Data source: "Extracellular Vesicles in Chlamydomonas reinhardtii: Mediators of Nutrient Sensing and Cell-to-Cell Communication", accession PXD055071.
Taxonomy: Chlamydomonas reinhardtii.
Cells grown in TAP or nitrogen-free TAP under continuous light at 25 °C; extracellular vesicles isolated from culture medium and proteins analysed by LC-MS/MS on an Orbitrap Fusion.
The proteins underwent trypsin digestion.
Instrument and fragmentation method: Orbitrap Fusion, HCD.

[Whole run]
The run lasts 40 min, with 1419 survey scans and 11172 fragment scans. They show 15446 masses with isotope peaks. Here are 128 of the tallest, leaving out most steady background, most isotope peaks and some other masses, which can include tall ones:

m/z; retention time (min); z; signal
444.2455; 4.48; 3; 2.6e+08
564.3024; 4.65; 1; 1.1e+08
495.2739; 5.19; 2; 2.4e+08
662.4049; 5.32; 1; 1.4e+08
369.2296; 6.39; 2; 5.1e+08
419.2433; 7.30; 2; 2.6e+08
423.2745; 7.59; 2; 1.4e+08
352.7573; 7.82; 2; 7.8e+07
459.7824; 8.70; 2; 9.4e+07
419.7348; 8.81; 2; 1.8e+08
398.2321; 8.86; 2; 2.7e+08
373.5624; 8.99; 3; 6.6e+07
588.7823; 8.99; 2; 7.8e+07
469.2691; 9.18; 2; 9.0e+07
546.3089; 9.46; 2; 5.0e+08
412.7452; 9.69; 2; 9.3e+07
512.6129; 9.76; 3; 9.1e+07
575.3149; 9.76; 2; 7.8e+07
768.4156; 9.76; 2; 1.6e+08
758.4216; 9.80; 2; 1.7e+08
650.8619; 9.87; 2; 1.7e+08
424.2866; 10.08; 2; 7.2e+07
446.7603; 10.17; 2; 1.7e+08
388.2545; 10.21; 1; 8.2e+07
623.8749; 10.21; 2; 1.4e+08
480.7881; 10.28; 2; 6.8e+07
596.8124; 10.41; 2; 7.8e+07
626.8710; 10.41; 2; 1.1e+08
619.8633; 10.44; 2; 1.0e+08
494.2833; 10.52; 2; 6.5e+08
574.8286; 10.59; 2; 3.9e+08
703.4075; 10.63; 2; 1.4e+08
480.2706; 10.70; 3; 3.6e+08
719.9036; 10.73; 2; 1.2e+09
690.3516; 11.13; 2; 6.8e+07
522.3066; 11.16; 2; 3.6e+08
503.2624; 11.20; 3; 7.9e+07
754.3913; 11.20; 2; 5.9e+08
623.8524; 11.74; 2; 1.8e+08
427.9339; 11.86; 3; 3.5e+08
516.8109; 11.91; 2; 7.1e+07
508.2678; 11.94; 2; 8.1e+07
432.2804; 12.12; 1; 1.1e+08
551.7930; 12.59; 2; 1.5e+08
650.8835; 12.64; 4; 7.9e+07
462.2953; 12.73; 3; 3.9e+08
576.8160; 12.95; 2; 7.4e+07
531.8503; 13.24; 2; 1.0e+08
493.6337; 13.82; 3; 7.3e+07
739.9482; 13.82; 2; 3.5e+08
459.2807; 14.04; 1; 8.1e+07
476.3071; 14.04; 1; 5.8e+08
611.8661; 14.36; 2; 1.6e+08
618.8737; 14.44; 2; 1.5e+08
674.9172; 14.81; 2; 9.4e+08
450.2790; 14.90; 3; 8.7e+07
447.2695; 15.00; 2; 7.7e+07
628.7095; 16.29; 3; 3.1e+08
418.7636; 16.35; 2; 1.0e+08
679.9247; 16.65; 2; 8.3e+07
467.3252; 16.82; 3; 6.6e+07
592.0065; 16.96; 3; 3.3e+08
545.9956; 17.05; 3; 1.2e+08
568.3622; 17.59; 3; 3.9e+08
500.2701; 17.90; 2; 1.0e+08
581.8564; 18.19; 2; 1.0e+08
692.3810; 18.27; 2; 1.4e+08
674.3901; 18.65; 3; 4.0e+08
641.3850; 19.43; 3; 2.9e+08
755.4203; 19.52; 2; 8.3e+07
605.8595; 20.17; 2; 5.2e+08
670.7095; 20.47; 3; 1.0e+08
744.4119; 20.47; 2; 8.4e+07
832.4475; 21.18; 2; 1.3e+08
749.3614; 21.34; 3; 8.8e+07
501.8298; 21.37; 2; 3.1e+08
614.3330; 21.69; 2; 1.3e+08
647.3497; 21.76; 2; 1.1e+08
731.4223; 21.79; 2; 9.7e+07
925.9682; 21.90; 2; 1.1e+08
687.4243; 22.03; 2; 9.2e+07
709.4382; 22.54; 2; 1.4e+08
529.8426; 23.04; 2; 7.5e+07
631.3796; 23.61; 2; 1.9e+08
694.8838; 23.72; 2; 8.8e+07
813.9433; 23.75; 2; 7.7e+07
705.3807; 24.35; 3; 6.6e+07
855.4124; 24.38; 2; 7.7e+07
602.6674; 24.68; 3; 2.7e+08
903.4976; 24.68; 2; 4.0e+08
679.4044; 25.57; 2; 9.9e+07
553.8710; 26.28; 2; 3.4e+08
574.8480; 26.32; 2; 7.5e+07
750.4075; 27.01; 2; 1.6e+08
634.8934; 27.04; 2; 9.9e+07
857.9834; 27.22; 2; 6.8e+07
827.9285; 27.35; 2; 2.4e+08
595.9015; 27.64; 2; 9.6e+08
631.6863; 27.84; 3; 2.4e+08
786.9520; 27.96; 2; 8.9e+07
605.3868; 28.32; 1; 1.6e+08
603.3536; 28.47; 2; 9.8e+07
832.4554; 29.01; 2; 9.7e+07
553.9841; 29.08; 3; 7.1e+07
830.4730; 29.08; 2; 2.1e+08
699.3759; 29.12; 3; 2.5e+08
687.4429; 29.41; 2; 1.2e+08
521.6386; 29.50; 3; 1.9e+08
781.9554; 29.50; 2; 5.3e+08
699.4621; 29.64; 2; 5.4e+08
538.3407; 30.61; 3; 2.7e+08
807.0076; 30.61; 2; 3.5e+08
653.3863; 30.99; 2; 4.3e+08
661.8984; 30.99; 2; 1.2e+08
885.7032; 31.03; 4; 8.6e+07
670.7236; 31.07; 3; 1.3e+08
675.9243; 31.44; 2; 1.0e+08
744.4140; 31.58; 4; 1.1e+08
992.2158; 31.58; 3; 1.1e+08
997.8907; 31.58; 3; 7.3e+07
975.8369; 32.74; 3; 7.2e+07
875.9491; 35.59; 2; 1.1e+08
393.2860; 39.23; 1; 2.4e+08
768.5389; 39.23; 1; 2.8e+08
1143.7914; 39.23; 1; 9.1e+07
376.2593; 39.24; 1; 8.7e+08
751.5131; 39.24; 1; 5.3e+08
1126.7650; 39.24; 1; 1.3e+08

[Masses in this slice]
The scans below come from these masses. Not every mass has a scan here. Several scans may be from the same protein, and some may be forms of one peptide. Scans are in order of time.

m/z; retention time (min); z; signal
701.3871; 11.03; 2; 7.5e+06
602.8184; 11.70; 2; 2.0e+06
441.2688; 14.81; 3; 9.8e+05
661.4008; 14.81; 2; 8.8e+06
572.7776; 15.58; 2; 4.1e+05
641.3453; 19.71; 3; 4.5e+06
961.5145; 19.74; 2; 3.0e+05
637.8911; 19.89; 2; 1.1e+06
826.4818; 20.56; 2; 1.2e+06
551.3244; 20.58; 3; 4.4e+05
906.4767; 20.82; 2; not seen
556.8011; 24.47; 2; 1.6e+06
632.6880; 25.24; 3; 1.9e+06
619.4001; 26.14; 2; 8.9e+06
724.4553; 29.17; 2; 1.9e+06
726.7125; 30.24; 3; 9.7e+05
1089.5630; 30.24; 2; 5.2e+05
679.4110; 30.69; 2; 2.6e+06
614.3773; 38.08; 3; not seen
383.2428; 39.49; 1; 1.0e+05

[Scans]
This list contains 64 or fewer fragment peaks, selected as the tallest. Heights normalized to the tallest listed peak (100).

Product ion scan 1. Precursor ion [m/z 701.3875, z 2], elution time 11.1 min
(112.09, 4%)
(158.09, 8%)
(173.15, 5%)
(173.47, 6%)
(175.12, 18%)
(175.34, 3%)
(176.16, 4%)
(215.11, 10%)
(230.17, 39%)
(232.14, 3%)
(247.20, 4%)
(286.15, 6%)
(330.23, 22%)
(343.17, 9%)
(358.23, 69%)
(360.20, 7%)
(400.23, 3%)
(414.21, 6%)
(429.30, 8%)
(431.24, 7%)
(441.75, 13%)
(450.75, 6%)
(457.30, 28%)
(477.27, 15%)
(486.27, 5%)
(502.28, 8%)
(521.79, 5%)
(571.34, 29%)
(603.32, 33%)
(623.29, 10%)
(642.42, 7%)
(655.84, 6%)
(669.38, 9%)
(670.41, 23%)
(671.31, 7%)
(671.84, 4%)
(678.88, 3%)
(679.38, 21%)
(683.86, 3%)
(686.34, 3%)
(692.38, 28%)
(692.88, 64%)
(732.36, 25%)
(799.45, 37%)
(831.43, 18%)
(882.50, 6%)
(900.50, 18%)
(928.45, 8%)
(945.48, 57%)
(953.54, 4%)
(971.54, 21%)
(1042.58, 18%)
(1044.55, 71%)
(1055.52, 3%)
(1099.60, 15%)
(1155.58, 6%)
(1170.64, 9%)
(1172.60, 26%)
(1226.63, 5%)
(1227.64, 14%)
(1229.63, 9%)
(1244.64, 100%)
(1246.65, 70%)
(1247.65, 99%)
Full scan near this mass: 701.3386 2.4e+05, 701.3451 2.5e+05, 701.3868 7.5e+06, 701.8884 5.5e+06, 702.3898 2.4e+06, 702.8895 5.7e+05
Best candidate: [TMT6plex]-QVNVETAAGAGR
Est. probability: 99%
Source protein: YdbS-like PH domain-containing protein (CHLRE_01g025350v5, A0A2K3E6F2)
Ion assignments:
- 175.12: y1
- 232.14: y2
- 360.20: y4
- 431.24: y5
- 502.28: y6
- 603.32: y7
- 732.36: y8
- 831.43: y9
- 945.48: y10
- 1044.55: y11
- 358.23: b1
- 457.30: b2
- 571.34: b3
- 670.41: b4
- 799.45: b5
- 900.50: b6
- 971.54: b7
- 1042.58: b8
- 1099.60: b9
- 1170.64: b10
- 158.09: y1-NH3
- 215.11: y2-NH3
- 286.15: y3-NH3
- 343.17: y4-NH3
- 414.21: y5-NH3
- 928.45: y10-NH3
- 330.23: a1
- 429.30: a2
- 642.42: a4
- 692.38: precursor-H2O²⁺
- 692.88: precursor-NH3²⁺
- 112.09: R-NH3 immonium
- 230.17: tag ion

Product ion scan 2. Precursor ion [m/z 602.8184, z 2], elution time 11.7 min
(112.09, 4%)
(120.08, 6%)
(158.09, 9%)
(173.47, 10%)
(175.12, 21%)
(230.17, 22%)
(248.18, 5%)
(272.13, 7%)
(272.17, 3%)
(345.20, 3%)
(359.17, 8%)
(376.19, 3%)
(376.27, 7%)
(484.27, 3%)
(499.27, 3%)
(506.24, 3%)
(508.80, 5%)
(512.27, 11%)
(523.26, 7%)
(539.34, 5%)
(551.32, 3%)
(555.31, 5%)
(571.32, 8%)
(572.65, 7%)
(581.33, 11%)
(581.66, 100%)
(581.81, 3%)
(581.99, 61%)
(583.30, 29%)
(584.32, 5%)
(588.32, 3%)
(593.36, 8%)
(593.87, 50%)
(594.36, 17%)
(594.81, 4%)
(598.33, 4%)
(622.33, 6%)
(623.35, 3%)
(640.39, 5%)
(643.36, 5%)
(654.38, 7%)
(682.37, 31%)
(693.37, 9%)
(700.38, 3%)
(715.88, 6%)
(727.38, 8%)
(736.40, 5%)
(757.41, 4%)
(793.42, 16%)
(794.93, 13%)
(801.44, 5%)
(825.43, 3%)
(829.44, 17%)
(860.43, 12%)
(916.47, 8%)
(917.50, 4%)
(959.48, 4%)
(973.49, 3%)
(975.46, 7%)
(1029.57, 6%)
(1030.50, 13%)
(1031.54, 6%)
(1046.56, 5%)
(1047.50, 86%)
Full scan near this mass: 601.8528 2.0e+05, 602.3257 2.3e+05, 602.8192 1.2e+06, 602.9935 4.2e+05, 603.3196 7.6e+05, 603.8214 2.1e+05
Best candidate: [TMT6plex]-DNALGC[Carbamidomethyl]VAR
Est. probability: 50%
Lower-ranked matches: [TMT6plex]-GAPTSWSNR (prob. 15%)
Source protein: Importin N-terminal domain-containing protein (CHLRE_12g490850v5, A0A2K3D245), if the peptide is right
Ion assignments (first sequence):
- 175.12: y1
- 860.43: y8
- 345.20: b1
- 643.36: b4
- 700.38: b5
- 959.48: b7
- 1030.50: b8
- 158.09: y1-NH3
- 512.27: b3-H2O
- 682.37: b5-H2O
- 112.09: R-NH3 immonium
- 230.17: tag ion

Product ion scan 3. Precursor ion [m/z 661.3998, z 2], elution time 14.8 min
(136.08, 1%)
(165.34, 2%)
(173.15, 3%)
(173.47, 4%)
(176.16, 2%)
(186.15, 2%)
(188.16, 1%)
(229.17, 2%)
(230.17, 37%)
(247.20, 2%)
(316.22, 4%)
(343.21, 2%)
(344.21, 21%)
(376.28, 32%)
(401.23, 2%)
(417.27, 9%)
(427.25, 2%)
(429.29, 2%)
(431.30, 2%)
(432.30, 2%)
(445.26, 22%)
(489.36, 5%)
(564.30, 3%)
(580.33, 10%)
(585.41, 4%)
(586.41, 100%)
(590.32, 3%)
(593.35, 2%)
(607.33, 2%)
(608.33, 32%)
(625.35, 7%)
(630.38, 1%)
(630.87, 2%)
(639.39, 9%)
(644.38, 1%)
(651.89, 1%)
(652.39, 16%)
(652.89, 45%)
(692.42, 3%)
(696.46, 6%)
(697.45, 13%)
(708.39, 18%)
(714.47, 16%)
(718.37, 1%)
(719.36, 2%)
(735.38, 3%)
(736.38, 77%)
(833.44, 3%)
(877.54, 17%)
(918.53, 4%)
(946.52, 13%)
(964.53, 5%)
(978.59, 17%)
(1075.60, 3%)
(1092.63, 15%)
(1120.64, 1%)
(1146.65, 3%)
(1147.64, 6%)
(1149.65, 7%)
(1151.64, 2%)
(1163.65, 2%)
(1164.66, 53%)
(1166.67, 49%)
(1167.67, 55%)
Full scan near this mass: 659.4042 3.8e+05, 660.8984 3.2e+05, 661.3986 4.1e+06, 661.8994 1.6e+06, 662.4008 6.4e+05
Best candidate: [TMT6plex]-NTYQPLK[TMT6plex]
Est. probability: 99%
Source protein: Tyrosine-protein kinase ephrin type A/B receptor-like domain-containing protein (CHLRE_06g309900v5, A0A2K3DRK8)
Ion assignments:
- 376.28: y1
- 489.36: y2
- 586.41: y3
- 714.47: y4
- 877.54: y5
- 978.59: y6
- 344.21: b1
- 445.26: b2
- 608.33: b3
- 736.38: b4
- 833.44: b5
- 946.52: b6
- 696.46: y4-H2O
- 697.45: y4-NH3
- 427.25: b2-H2O
- 590.32: b3-H2O
- 718.37: b4-H2O
- 719.36: b4-NH3
- 316.22: a1
- 417.27: a2
- 580.33: a3
- 708.39: a4
- 918.53: a6
- 652.39: precursor-H2O²⁺
- 652.89: precursor-NH3²⁺
- 136.08: Y immonium
- 230.17: tag ion

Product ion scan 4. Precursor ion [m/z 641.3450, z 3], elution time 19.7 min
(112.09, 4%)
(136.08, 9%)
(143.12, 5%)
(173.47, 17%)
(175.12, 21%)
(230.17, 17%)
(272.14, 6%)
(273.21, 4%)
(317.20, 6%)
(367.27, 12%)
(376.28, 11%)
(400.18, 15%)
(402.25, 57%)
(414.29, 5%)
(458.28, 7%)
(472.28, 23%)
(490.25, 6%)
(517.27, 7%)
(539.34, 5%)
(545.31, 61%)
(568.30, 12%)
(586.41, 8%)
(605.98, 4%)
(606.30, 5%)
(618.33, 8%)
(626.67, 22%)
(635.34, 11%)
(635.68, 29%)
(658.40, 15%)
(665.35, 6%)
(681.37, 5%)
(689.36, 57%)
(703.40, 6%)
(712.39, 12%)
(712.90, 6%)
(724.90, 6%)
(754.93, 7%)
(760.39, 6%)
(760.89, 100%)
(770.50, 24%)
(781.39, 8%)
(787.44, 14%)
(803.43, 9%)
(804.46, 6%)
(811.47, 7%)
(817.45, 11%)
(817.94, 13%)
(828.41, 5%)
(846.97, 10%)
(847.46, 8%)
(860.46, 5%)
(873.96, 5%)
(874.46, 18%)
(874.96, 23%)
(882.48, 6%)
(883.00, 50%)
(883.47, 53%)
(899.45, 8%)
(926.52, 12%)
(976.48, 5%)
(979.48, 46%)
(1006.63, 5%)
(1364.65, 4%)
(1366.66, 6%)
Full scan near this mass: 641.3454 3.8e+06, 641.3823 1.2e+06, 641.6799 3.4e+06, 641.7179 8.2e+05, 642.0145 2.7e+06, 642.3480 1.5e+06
Best candidate: [TMT6plex]-SLDIERPTYTN[Deamidated]LNR
Est. probability: 99%
Source protein: Tubulin alpha-1 chain (TUBA1, P09204) (or a close relative)
Ion assignments:
- 175.12: y1
- 402.25: y3
- 517.27: y4
- 618.33: y5
- 781.39: y6
- 979.48: y8
- 490.25: y8²⁺
- 568.30: y9²⁺
- 689.36: y11²⁺
- 317.20: b1
- 545.31: b3
- 658.40: b4
- 787.44: b5
- 472.28: b6²⁺
- 760.89: b11²⁺
- 874.46: b13²⁺
- 272.14: y2-NH3
- 926.52: b6-NH3
- 635.34: precursor-H2O³⁺
- 635.68: precursor-NH3³⁺
- 112.09: R-NH3 immonium
- 136.08: Y immonium
- 230.17: tag ion
- 874.96: b13²⁺ iso1

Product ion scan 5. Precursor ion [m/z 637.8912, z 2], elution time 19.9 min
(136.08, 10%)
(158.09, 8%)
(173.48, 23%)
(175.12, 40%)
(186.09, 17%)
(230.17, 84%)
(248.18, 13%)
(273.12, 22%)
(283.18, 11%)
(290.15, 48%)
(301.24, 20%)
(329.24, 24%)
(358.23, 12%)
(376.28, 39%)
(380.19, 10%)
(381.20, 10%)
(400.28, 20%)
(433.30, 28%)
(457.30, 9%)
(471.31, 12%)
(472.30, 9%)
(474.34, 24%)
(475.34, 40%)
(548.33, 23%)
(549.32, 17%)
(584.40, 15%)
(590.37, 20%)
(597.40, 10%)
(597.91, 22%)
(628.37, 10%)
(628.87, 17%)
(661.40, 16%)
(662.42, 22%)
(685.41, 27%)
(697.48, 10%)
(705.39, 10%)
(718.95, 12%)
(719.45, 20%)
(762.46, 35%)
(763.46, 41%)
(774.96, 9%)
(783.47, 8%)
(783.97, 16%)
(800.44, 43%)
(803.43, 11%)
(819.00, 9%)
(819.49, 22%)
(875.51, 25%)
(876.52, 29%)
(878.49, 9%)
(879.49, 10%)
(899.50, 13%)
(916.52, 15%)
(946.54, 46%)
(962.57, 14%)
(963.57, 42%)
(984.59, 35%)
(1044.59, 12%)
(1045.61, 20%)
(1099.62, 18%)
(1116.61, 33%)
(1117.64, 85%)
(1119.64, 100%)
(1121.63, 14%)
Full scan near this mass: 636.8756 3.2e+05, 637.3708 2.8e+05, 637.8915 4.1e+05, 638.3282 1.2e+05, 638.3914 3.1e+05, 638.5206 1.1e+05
Best candidate: [TMT6plex]-VAGLDDVK[TMT6plex]
Est. probability: 99%
Source protein: Regulator of chromosome condensation (CHLRE_17g742200v5, A8JEA7)
Ion assignments:
- 376.28: y1
- 475.34: y2
- 590.37: y3
- 705.39: y4
- 875.51: y6
- 946.54: y7
- 329.24: b1
- 400.28: b2
- 457.30: b3
- 685.41: b5
- 800.44: b6
- 899.50: b7
- 301.24: a1
- 230.17: tag ion

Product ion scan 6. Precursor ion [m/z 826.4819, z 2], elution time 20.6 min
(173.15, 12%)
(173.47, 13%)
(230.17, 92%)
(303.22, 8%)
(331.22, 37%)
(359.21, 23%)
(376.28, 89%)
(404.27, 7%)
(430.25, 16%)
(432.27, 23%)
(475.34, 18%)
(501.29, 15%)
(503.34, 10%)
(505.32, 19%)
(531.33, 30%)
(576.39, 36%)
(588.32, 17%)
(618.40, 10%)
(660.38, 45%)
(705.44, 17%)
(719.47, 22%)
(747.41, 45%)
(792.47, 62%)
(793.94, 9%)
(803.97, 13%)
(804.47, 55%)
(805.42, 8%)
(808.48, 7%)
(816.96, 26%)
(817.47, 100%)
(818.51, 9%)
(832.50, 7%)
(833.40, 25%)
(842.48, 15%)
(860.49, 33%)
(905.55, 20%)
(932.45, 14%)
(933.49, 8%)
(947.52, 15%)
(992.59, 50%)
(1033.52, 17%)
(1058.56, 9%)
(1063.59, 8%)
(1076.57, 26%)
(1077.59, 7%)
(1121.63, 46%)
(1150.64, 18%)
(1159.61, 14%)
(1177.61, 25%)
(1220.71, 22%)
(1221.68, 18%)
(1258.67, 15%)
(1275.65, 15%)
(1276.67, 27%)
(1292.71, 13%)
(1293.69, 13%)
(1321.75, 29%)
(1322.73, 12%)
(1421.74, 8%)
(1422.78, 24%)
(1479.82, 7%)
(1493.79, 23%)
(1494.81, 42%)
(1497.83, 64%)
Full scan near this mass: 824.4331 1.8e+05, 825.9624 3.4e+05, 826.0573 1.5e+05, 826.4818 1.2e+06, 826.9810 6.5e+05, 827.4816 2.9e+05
Best candidate: [TMT6plex]-TTVESISETVK[TMT6plex]
Est. probability: 99%
Source protein: Uncharacterized protein (CHLRE_01g000900v5, A0A2K3E4Q3)
Ion assignments:
- 376.28: y1
- 475.34: y2
- 576.39: y3
- 705.44: y4
- 792.47: y5
- 905.55: y6
- 992.59: y7
- 1121.63: y8
- 1220.71: y9
- 1321.75: y10
- 331.22: b1
- 432.27: b2
- 531.33: b3
- 660.38: b4
- 747.41: b5
- 860.49: b6
- 947.52: b7
- 1076.57: b8
- 1177.61: b9
- 1276.67: b10
- 842.48: b6-H2O
- 1058.56: b8-H2O
- 1159.61: b9-H2O
- 1258.67: b10-H2O
- 303.22: a1
- 404.27: a2
- 503.34: a3
- 832.50: a6
- 817.47: precursor-H2O²⁺
- 230.17: tag ion

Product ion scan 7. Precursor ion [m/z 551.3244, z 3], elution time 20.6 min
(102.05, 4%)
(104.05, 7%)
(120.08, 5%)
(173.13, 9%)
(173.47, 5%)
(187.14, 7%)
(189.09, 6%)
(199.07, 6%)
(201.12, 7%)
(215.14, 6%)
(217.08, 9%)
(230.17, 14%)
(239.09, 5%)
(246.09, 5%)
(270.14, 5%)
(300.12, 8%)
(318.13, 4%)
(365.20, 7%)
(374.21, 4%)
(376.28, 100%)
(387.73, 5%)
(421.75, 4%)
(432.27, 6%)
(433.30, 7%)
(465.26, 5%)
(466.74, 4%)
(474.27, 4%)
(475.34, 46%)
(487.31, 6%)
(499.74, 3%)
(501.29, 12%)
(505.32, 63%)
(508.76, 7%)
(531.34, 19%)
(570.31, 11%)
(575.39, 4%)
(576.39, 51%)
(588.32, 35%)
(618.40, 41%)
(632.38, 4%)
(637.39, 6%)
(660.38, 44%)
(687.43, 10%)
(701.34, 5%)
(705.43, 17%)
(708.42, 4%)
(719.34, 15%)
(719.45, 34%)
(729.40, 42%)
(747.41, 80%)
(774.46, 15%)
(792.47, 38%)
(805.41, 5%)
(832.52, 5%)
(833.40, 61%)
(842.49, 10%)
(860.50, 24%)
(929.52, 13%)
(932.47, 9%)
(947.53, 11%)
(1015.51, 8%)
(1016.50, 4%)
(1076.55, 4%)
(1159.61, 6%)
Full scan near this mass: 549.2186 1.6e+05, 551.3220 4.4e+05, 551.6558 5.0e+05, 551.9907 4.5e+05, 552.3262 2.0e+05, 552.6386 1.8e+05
Same neutral mass as scan 6, in a different charge state and at about the same time. The peaks in common include that scan's b5, b6, b7, y1, y2, y3, y4 and y5.
Best candidate: [TMT6plex]-TTVESISETVK[TMT6plex]
Est. probability: 99%
Source protein: Uncharacterized protein (CHLRE_01g000900v5, A0A2K3E4Q3)
Ion assignments:
- 376.28: y1
- 475.34: y2
- 576.39: y3
- 705.43: y4
- 792.47: y5
- 432.27: b2
- 531.34: b3
- 660.38: b4
- 747.41: b5
- 860.50: b6
- 947.53: b7
- 687.43: y4-H2O
- 774.46: y5-H2O
- 387.73: y5-H2O²⁺
- 729.40: b5-H2O
- 842.49: b6-H2O
- 929.52: b7-H2O
- 1159.61: b9-H2O
- 173.13: int(TV-CO)
- 189.09: int(ES-CO)
- 199.07: int(ES-H2O)
- 201.12: int(TV)
- 217.08: int(ES)
- 300.12: int(SET-H2O)
- 318.13: int(SET)
- 102.05: E immonium
- 230.17: tag ion
Probable co-eluting peptide: [TMT6plex]-EAASMNVTLEK[TMT6plex], 3+, precursor 550.98. Ions: b3 501.29, y2 505.32, b4 588.32, y3 618.40, y4 719.45, b6 833.40, b7 932.47

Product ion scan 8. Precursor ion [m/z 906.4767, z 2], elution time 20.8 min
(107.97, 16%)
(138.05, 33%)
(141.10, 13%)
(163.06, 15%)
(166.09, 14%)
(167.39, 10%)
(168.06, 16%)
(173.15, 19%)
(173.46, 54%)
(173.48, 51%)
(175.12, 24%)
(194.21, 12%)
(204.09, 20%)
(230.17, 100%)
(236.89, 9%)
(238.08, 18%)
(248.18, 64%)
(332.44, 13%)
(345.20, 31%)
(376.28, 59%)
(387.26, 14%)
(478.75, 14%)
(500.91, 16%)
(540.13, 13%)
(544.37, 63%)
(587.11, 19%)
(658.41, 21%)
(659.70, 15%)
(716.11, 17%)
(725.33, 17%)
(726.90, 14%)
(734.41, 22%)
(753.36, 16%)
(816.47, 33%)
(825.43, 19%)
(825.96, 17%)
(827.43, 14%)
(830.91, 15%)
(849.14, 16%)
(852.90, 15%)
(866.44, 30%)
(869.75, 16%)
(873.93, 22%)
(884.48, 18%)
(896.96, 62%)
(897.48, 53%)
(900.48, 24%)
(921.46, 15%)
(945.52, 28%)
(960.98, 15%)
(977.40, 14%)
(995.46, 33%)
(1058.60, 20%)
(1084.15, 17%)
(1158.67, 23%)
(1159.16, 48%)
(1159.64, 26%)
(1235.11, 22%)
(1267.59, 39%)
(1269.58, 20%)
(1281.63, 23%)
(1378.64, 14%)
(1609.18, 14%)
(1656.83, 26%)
Best candidate: [TMT6plex]-DFC[Carbamidomethyl]TLEGTNPAK[TMT6plex] via the M+1 peak
Est. probability: 99%
Source protein: Tectonic-1-3 N-terminal domain-containing protein (CHLRE_03g181450v5, A0A2K3DXR6)
Ion assignments:
- 376.28: y1
- 544.37: y3
- 658.41: y4
- 816.47: y6
- 945.52: y7
- 1058.60: y8
- 1159.64: y9
- 345.20: b1
- 866.44: b5
- 995.46: b6
- 1267.59: b9
- 896.96: precursor-H2O²⁺
- 230.17: tag ion

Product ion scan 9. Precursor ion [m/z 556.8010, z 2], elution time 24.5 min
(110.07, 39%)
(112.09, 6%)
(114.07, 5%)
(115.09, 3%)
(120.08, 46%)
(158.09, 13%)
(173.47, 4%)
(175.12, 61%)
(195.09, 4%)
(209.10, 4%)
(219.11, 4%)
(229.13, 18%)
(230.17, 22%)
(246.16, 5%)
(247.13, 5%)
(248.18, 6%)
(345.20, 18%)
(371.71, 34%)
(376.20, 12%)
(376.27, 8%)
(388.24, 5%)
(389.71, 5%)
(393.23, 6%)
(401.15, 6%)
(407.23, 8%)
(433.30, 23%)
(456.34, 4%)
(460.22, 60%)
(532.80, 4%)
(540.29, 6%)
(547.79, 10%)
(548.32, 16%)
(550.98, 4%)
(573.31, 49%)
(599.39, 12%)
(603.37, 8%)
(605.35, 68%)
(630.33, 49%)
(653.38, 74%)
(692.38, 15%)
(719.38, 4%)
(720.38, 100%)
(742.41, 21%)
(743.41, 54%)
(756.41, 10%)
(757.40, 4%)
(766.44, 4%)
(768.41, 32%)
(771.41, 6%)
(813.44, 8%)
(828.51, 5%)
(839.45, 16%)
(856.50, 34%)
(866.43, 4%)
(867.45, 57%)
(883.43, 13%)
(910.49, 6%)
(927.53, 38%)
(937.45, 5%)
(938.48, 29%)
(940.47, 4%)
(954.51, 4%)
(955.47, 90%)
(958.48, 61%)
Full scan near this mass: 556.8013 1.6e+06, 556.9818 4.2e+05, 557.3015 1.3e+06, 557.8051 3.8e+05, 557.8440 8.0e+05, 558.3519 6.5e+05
Best candidate: [TMT6plex]-DDLFFAR
Est. probability: 99%
Source protein: Eukaryotic translation initiation factor 3 subunit B (CHLRE_03g190100v5, A8IRV6)
Ion assignments:
- 175.12: y1
- 246.16: y2
- 393.23: y3
- 540.29: y4
- 653.38: y5
- 768.41: y6
- 345.20: b1
- 460.22: b2
- 573.31: b3
- 720.38: b4
- 867.45: b5
- 938.48: b6
- 158.09: y1-NH3
- 229.13: y2-NH3
- 376.20: y3-NH3
- 692.38: a4
- 839.45: a5
- 910.49: a6
- 547.79: precursor-H2O²⁺
- 219.11: int(FA)
- 112.09: R-NH3 immonium
- 120.08: F immonium
- 230.17: tag ion

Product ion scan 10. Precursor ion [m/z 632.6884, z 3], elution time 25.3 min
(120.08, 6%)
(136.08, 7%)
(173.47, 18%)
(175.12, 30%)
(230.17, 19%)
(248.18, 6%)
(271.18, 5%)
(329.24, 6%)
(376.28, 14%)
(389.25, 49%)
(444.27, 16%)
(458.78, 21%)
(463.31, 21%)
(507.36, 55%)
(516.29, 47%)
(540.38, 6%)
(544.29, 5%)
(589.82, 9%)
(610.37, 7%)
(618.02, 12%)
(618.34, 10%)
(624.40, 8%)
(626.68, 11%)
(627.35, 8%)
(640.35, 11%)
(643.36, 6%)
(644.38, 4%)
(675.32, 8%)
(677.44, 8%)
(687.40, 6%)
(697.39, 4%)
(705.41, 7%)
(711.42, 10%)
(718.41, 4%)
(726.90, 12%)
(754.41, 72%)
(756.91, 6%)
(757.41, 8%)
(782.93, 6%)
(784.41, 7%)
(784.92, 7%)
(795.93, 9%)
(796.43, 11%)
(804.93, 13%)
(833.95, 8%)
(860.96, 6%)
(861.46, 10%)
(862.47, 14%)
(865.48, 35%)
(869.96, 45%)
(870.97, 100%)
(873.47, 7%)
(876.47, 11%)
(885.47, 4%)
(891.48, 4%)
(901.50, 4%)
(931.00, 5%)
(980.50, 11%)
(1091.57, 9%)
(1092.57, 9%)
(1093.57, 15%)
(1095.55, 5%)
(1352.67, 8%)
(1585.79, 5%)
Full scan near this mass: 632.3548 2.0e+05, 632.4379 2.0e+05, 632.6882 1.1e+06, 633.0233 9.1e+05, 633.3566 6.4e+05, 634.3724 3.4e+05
Best candidate: [TMT6plex]-VDK[TMT6plex]DDFTLDTLR
Est. probability: 99%
Source protein: Intraflagellar transport protein component IFT52 (Q944U2)
Ion assignments:
- 175.12: y1
- 389.25: y3
- 718.41: y6
- 865.48: y7
- 980.50: y8
- 1095.55: y9
- 726.90: y10²⁺
- 784.41: y11²⁺
- 329.24: b1
- 444.27: b2
- 458.78: b4²⁺
- 516.29: b5²⁺
- 589.82: b6²⁺
- 640.35: b7²⁺
- 754.41: b9²⁺
- 804.93: b10²⁺
- 861.46: b11²⁺
- 271.18: y2-NH3
- 795.93: b10-H2O²⁺
- 796.43: b10-NH3²⁺
- 626.68: precursor-H2O³⁺
- 120.08: F immonium
- 230.17: tag ion

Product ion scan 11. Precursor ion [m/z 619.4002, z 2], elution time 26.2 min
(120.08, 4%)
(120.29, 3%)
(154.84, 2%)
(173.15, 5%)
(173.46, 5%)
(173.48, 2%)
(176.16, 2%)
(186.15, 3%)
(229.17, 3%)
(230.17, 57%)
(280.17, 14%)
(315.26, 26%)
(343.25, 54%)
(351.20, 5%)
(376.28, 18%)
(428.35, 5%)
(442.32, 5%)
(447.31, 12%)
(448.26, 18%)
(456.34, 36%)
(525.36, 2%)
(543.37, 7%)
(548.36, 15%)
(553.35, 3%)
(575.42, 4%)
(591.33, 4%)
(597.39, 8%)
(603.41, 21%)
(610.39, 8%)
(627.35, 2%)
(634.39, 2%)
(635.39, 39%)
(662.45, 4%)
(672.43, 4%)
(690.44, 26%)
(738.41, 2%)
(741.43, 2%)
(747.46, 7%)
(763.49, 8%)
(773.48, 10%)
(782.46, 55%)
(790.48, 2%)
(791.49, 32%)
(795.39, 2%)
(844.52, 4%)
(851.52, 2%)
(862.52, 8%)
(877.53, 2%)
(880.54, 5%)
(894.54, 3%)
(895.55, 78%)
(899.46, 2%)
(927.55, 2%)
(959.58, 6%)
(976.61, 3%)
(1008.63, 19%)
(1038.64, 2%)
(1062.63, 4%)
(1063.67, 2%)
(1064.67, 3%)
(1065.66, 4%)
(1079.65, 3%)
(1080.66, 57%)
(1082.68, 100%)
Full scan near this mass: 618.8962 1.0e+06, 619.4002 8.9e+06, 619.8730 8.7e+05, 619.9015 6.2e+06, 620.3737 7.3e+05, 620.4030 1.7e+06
Best candidate: [TMT6plex]-ILFSTAK[TMT6plex]
Est. probability: 99%
Source protein: Intraflagellar transport protein component IFT52 (Q944U2)
Ion assignments:
- 376.28: y1
- 447.31: y2
- 548.36: y3
- 635.39: y4
- 782.46: y5
- 895.55: y6
- 343.25: b1
- 456.34: b2
- 603.41: b3
- 690.44: b4
- 791.49: b5
- 862.52: b6
- 877.53: y6-H2O
- 672.43: b4-H2O
- 773.48: b5-H2O
- 844.52: b6-H2O
- 315.26: a1
- 428.35: a2
- 575.42: a3
- 662.45: a4
- 763.49: a5
- 610.39: precursor-H2O²⁺
- 120.08: F immonium
- 230.17: tag ion

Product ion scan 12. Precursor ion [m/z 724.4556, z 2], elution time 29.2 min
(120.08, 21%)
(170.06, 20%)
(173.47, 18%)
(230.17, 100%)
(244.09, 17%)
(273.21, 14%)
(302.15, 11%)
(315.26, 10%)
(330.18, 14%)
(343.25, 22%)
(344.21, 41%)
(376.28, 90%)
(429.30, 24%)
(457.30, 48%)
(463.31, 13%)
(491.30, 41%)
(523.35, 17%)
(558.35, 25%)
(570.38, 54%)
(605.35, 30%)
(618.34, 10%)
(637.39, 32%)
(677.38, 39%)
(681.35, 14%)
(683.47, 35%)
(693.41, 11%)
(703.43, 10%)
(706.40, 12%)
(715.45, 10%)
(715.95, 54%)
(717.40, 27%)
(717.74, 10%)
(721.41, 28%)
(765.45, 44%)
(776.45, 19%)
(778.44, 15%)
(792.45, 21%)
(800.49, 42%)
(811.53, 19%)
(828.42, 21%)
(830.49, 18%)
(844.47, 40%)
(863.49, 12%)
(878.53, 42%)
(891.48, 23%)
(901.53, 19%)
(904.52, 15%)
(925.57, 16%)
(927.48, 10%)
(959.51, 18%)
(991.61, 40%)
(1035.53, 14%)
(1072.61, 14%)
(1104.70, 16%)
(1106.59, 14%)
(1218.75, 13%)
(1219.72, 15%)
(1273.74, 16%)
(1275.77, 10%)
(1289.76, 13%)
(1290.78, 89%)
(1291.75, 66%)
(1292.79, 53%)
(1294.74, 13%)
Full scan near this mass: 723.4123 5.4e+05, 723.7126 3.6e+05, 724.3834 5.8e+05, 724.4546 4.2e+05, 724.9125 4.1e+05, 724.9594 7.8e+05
Best candidate: [TMT6plex]-NILLQNFK[TMT6plex]
Est. probability: 99%
Source protein: DNA-directed RNA polymerase subunit alpha (rpoA, Q8HUH2)
Ion assignments:
- 376.28: y1
- 523.35: y2
- 637.39: y3
- 765.45: y4
- 878.53: y5
- 991.61: y6
- 1104.70: y7
- 344.21: b1
- 457.30: b2
- 570.38: b3
- 683.47: b4
- 811.53: b5
- 925.57: b6
- 429.30: a2
- 715.45: precursor-H2O²⁺
- 715.95: precursor-NH3²⁺
- 120.08: F immonium
- 230.17: tag ion

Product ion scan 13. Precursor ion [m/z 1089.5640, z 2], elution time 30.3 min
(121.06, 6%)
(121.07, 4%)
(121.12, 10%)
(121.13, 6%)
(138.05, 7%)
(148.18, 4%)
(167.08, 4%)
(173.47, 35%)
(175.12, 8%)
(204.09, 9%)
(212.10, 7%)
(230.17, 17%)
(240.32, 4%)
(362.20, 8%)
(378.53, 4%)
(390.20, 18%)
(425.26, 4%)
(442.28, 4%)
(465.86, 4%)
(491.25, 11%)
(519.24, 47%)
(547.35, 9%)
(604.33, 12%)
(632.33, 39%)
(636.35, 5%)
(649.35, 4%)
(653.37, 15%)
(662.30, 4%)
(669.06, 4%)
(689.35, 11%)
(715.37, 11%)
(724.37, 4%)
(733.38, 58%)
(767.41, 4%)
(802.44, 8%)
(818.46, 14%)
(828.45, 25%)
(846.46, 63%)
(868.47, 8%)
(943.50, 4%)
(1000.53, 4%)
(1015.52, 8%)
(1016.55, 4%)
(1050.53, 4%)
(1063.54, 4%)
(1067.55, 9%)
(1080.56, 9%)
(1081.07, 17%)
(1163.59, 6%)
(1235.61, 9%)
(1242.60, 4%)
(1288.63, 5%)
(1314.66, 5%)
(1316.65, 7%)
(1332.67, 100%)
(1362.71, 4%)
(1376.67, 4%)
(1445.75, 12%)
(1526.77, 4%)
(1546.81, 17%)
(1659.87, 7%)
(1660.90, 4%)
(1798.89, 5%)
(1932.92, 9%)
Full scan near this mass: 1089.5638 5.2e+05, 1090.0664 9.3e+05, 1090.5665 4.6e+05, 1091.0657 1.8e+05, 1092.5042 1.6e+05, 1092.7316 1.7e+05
Best candidate: [TMT6plex]-C[Carbamidomethyl]EITLPGYFTNPNPVAR
Est. probability: 99%
Source protein: Tyrosine-protein kinase ephrin type A/B receptor-like domain-containing protein (CHLRE_06g309900v5, A0A2K3DRK8)
Ion assignments:
- 175.12: y1
- 442.28: y4
- 653.37: y6
- 767.41: y7
- 868.47: y8
- 1015.52: y9
- 1235.61: y11
- 1332.67: y12
- 1445.75: y13
- 1546.81: y14
- 1659.87: y15
- 390.20: b1
- 519.24: b2
- 632.33: b3
- 733.38: b4
- 846.46: b5
- 943.50: b6
- 1000.53: b7
- 1163.59: b8
- 425.26: y4-NH3
- 636.35: y6-NH3
- 1314.66: y12-H2O
- 715.37: b4-H2O
- 828.45: b5-H2O
- 362.20: a1
- 491.25: a2
- 604.33: a3
- 818.46: a5
- 1080.56: precursor-H2O²⁺
- 1081.07: precursor-NH3²⁺
- 212.10: int(NP)
- 230.17: tag ion

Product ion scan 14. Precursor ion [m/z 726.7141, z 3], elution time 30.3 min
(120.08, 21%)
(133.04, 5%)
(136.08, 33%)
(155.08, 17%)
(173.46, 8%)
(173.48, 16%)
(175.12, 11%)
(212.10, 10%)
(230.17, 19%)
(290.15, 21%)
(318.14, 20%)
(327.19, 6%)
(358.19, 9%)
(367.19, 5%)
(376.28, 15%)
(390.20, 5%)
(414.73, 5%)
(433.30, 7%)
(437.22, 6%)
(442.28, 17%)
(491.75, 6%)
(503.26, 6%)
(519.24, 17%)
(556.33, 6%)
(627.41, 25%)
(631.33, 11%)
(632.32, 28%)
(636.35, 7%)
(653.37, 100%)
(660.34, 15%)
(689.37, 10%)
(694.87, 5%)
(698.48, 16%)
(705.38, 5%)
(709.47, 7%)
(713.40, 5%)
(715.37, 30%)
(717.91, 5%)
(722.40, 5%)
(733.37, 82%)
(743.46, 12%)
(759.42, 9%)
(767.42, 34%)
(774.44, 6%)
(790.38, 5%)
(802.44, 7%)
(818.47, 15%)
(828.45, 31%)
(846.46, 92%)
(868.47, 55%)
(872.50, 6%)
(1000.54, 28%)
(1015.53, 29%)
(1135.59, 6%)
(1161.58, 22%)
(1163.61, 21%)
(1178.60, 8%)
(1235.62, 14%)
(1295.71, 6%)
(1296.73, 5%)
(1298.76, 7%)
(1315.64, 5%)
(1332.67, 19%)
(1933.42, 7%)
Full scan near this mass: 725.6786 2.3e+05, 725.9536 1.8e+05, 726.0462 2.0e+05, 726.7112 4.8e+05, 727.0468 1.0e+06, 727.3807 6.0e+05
Same neutral mass as scan 13, at another charge and at about the same time. The peaks in common include that scan's y1, y4, y6, y7, y8, y9, y11 and y12.
Best candidate: [TMT6plex]-C[Carbamidomethyl]EITLPGYFTNPNPVAR
Est. probability: 99%
Source protein: Tyrosine-protein kinase ephrin type A/B receptor-like domain-containing protein (CHLRE_06g309900v5, A0A2K3DRK8)
Ion assignments:
- 175.12: y1
- 442.28: y4
- 556.33: y5
- 653.37: y6
- 327.19: y6²⁺
- 767.42: y7
- 868.47: y8
- 1015.53: y9
- 1178.60: y10
- 1235.62: y11
- 1332.67: y12
- 390.20: b1
- 519.24: b2
- 632.32: b3
- 733.37: b4
- 846.46: b5
- 1000.54: b7
- 1163.61: b8
- 636.35: y6-NH3
- 1315.64: y12-NH3
- 715.37: b4-H2O
- 828.45: b5-H2O
- 705.38: a4
- 818.47: a5
- 155.08: int(PG)
- 212.10: int(NP)
- 318.14: int(PGY)
- 120.08: F immonium
- 133.04: C(cam) immonium
- 136.08: Y immonium
- 230.17: tag ion

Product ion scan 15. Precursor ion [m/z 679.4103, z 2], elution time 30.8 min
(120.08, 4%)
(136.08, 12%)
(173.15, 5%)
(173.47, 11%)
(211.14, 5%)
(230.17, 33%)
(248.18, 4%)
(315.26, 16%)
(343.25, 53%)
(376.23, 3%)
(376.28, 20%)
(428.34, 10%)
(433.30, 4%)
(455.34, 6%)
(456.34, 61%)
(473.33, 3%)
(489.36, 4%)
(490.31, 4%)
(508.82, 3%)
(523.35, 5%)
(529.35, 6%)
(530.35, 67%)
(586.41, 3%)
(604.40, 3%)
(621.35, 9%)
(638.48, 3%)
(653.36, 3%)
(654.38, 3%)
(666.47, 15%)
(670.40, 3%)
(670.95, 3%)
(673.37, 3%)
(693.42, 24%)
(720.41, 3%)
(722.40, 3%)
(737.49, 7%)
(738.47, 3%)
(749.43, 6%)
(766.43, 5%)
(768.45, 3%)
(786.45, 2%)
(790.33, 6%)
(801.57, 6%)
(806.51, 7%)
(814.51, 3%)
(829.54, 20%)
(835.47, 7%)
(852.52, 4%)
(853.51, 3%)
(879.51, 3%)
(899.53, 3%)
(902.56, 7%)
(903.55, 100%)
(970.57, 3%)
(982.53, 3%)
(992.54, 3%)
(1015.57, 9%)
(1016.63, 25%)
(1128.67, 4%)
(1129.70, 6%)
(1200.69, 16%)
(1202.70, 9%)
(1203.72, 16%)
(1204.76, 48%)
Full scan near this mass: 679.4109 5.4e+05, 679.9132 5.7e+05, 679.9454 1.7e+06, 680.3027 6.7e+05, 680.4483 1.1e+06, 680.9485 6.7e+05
Best candidate: [TMT6plex]-LYDTLFK[TMT6plex]
Est. probability: 99%
Source protein: glutamine--tRNA ligase (CHLRE_14g614900v5, A0A2K3CXL9)
Ion assignments:
- 376.28: y1
- 523.35: y2
- 737.49: y4
- 852.52: y5
- 1015.57: y6
- 343.25: b1
- 621.35: b3
- 722.40: b4
- 835.47: b5
- 982.53: b6
- 315.26: a1
- 670.40: precursor-H2O²⁺
- 120.08: F immonium
- 136.08: Y immonium
- 230.17: tag ion
Probable co-eluting peptide: [TMT6plex]-LLPLYPGK[TMT6plex], 2+, precursor 679.95. Ions: y2 433.30, b2 456.34, y3 530.35, b4 666.47, y4 693.42, b5 829.54, y6 903.55, y7 1016.63

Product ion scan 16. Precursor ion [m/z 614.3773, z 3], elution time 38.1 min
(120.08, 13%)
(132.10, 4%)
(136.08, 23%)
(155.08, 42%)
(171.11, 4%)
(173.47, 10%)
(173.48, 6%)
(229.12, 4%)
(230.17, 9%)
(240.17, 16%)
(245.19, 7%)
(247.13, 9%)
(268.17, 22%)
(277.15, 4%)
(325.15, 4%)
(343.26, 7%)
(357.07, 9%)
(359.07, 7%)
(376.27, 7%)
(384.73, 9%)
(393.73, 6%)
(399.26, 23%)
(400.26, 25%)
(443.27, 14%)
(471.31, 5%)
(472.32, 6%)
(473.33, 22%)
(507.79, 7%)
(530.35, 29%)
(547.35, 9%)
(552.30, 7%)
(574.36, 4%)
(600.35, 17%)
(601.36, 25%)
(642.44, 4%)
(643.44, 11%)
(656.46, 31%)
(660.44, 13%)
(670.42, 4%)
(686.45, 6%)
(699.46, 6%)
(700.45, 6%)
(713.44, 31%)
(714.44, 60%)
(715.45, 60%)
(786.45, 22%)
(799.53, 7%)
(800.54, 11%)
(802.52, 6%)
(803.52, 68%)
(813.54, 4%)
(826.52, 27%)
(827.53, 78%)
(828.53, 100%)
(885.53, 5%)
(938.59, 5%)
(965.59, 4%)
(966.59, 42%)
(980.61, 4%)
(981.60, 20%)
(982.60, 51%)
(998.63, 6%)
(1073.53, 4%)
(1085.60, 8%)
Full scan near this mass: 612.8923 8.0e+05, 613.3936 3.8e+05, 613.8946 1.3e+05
Best candidate: [TMT6plex]-AALETAVEALLGPK[TMT6plex]
Est. probability: 90%
Source protein: glutamine--tRNA ligase (CHLRE_14g614900v5, A0A2K3CXL9)
Ion assignments:
- 376.27: y1
- 473.33: y2
- 530.35: y3
- 643.44: y4
- 786.45: b6
- 885.53: b7
- 1085.60: b9
- 938.59: y7-H2O
- 230.17: tag ion

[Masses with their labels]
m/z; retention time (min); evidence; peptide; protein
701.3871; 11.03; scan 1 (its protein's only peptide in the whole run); [TMT6plex]-QVNVETAAGAGR; YdbS-like PH domain-containing protein (A0A2K3E6F2) (rests on one peptide)
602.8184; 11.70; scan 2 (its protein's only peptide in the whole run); [TMT6plex]-DNALGC[Carbamidomethyl]VAR (uncertain); Importin N-terminal domain-containing protein (A0A2K3D245), if the peptide is right (rests on one peptide)
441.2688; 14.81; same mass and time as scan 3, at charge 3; [TMT6plex]-NTYQPLK[TMT6plex]; Tyrosine-protein kinase ephrin type A/B receptor-like domain-containing protein (A0A2K3DRK8)
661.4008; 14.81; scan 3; [TMT6plex]-NTYQPLK[TMT6plex]; Tyrosine-protein kinase ephrin type A/B receptor-like domain-containing protein (A0A2K3DRK8)
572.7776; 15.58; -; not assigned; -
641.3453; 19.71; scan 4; [TMT6plex]-SLDIERPTYTN[Deamidated]LNR; TUBA1 (or a close relative)
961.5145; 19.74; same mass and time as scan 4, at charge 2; [TMT6plex]-SLDIERPTYTN[Deamidated]LNR; TUBA1 (or a close relative)
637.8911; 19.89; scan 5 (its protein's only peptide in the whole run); [TMT6plex]-VAGLDDVK[TMT6plex]; Regulator of chromosome condensation (A8JEA7) (rests on one peptide)
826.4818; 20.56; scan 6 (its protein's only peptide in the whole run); [TMT6plex]-TTVESISETVK[TMT6plex]; Uncharacterized protein (A0A2K3E4Q3) (rests on one peptide)
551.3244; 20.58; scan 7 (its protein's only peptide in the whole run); [TMT6plex]-TTVESISETVK[TMT6plex]; Uncharacterized protein (A0A2K3E4Q3) (rests on one peptide)
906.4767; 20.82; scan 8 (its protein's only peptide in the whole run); [TMT6plex]-DFC[Carbamidomethyl]TLEGTNPAK[TMT6plex] via the M+1 peak; Tectonic-1-3 N-terminal domain-containing protein (A0A2K3DXR6) (rests on one peptide)
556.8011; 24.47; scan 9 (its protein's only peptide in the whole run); [TMT6plex]-DDLFFAR; Eukaryotic translation initiation factor 3 subunit B (A8IRV6) (rests on one peptide)
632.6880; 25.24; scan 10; [TMT6plex]-VDK[TMT6plex]DDFTLDTLR; Intraflagellar transport protein component IFT52 (Q944U2)
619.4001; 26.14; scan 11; [TMT6plex]-ILFSTAK[TMT6plex]; Intraflagellar transport protein component IFT52 (Q944U2)
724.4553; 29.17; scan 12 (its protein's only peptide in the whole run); [TMT6plex]-NILLQNFK[TMT6plex]; rpoA (rests on one peptide)
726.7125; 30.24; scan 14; [TMT6plex]-C[Carbamidomethyl]EITLPGYFTNPNPVAR; Tyrosine-protein kinase ephrin type A/B receptor-like domain-containing protein (A0A2K3DRK8)
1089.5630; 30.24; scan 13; [TMT6plex]-C[Carbamidomethyl]EITLPGYFTNPNPVAR; Tyrosine-protein kinase ephrin type A/B receptor-like domain-containing protein (A0A2K3DRK8)
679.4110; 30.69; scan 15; [TMT6plex]-LYDTLFK[TMT6plex]; glutamine--tRNA ligase (A0A2K3CXL9)
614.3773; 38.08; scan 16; [TMT6plex]-AALETAVEALLGPK[TMT6plex]; glutamine--tRNA ligase (A0A2K3CXL9)
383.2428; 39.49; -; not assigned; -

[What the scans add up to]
- Scans 3, 13 and 14: 2 peptides of Tyrosine-protein kinase ephrin type A/B receptor-like domain-containing protein (CHLRE_06g309900v5, A0A2K3DRK8). These scans cover residues 249-255 and 513-529 of its 928 residues.
- Scans 10 and 11: 2 peptides of Intraflagellar transport protein component IFT52 (Q944U2). These scans cover residues 11-17 and 43-54 of its 454 residues.
- Scans 15 and 16: 2 peptides of glutamine--tRNA ligase (CHLRE_14g614900v5, A0A2K3CXL9). These scans cover residues 180-193 and 722-728 of its 806 residues.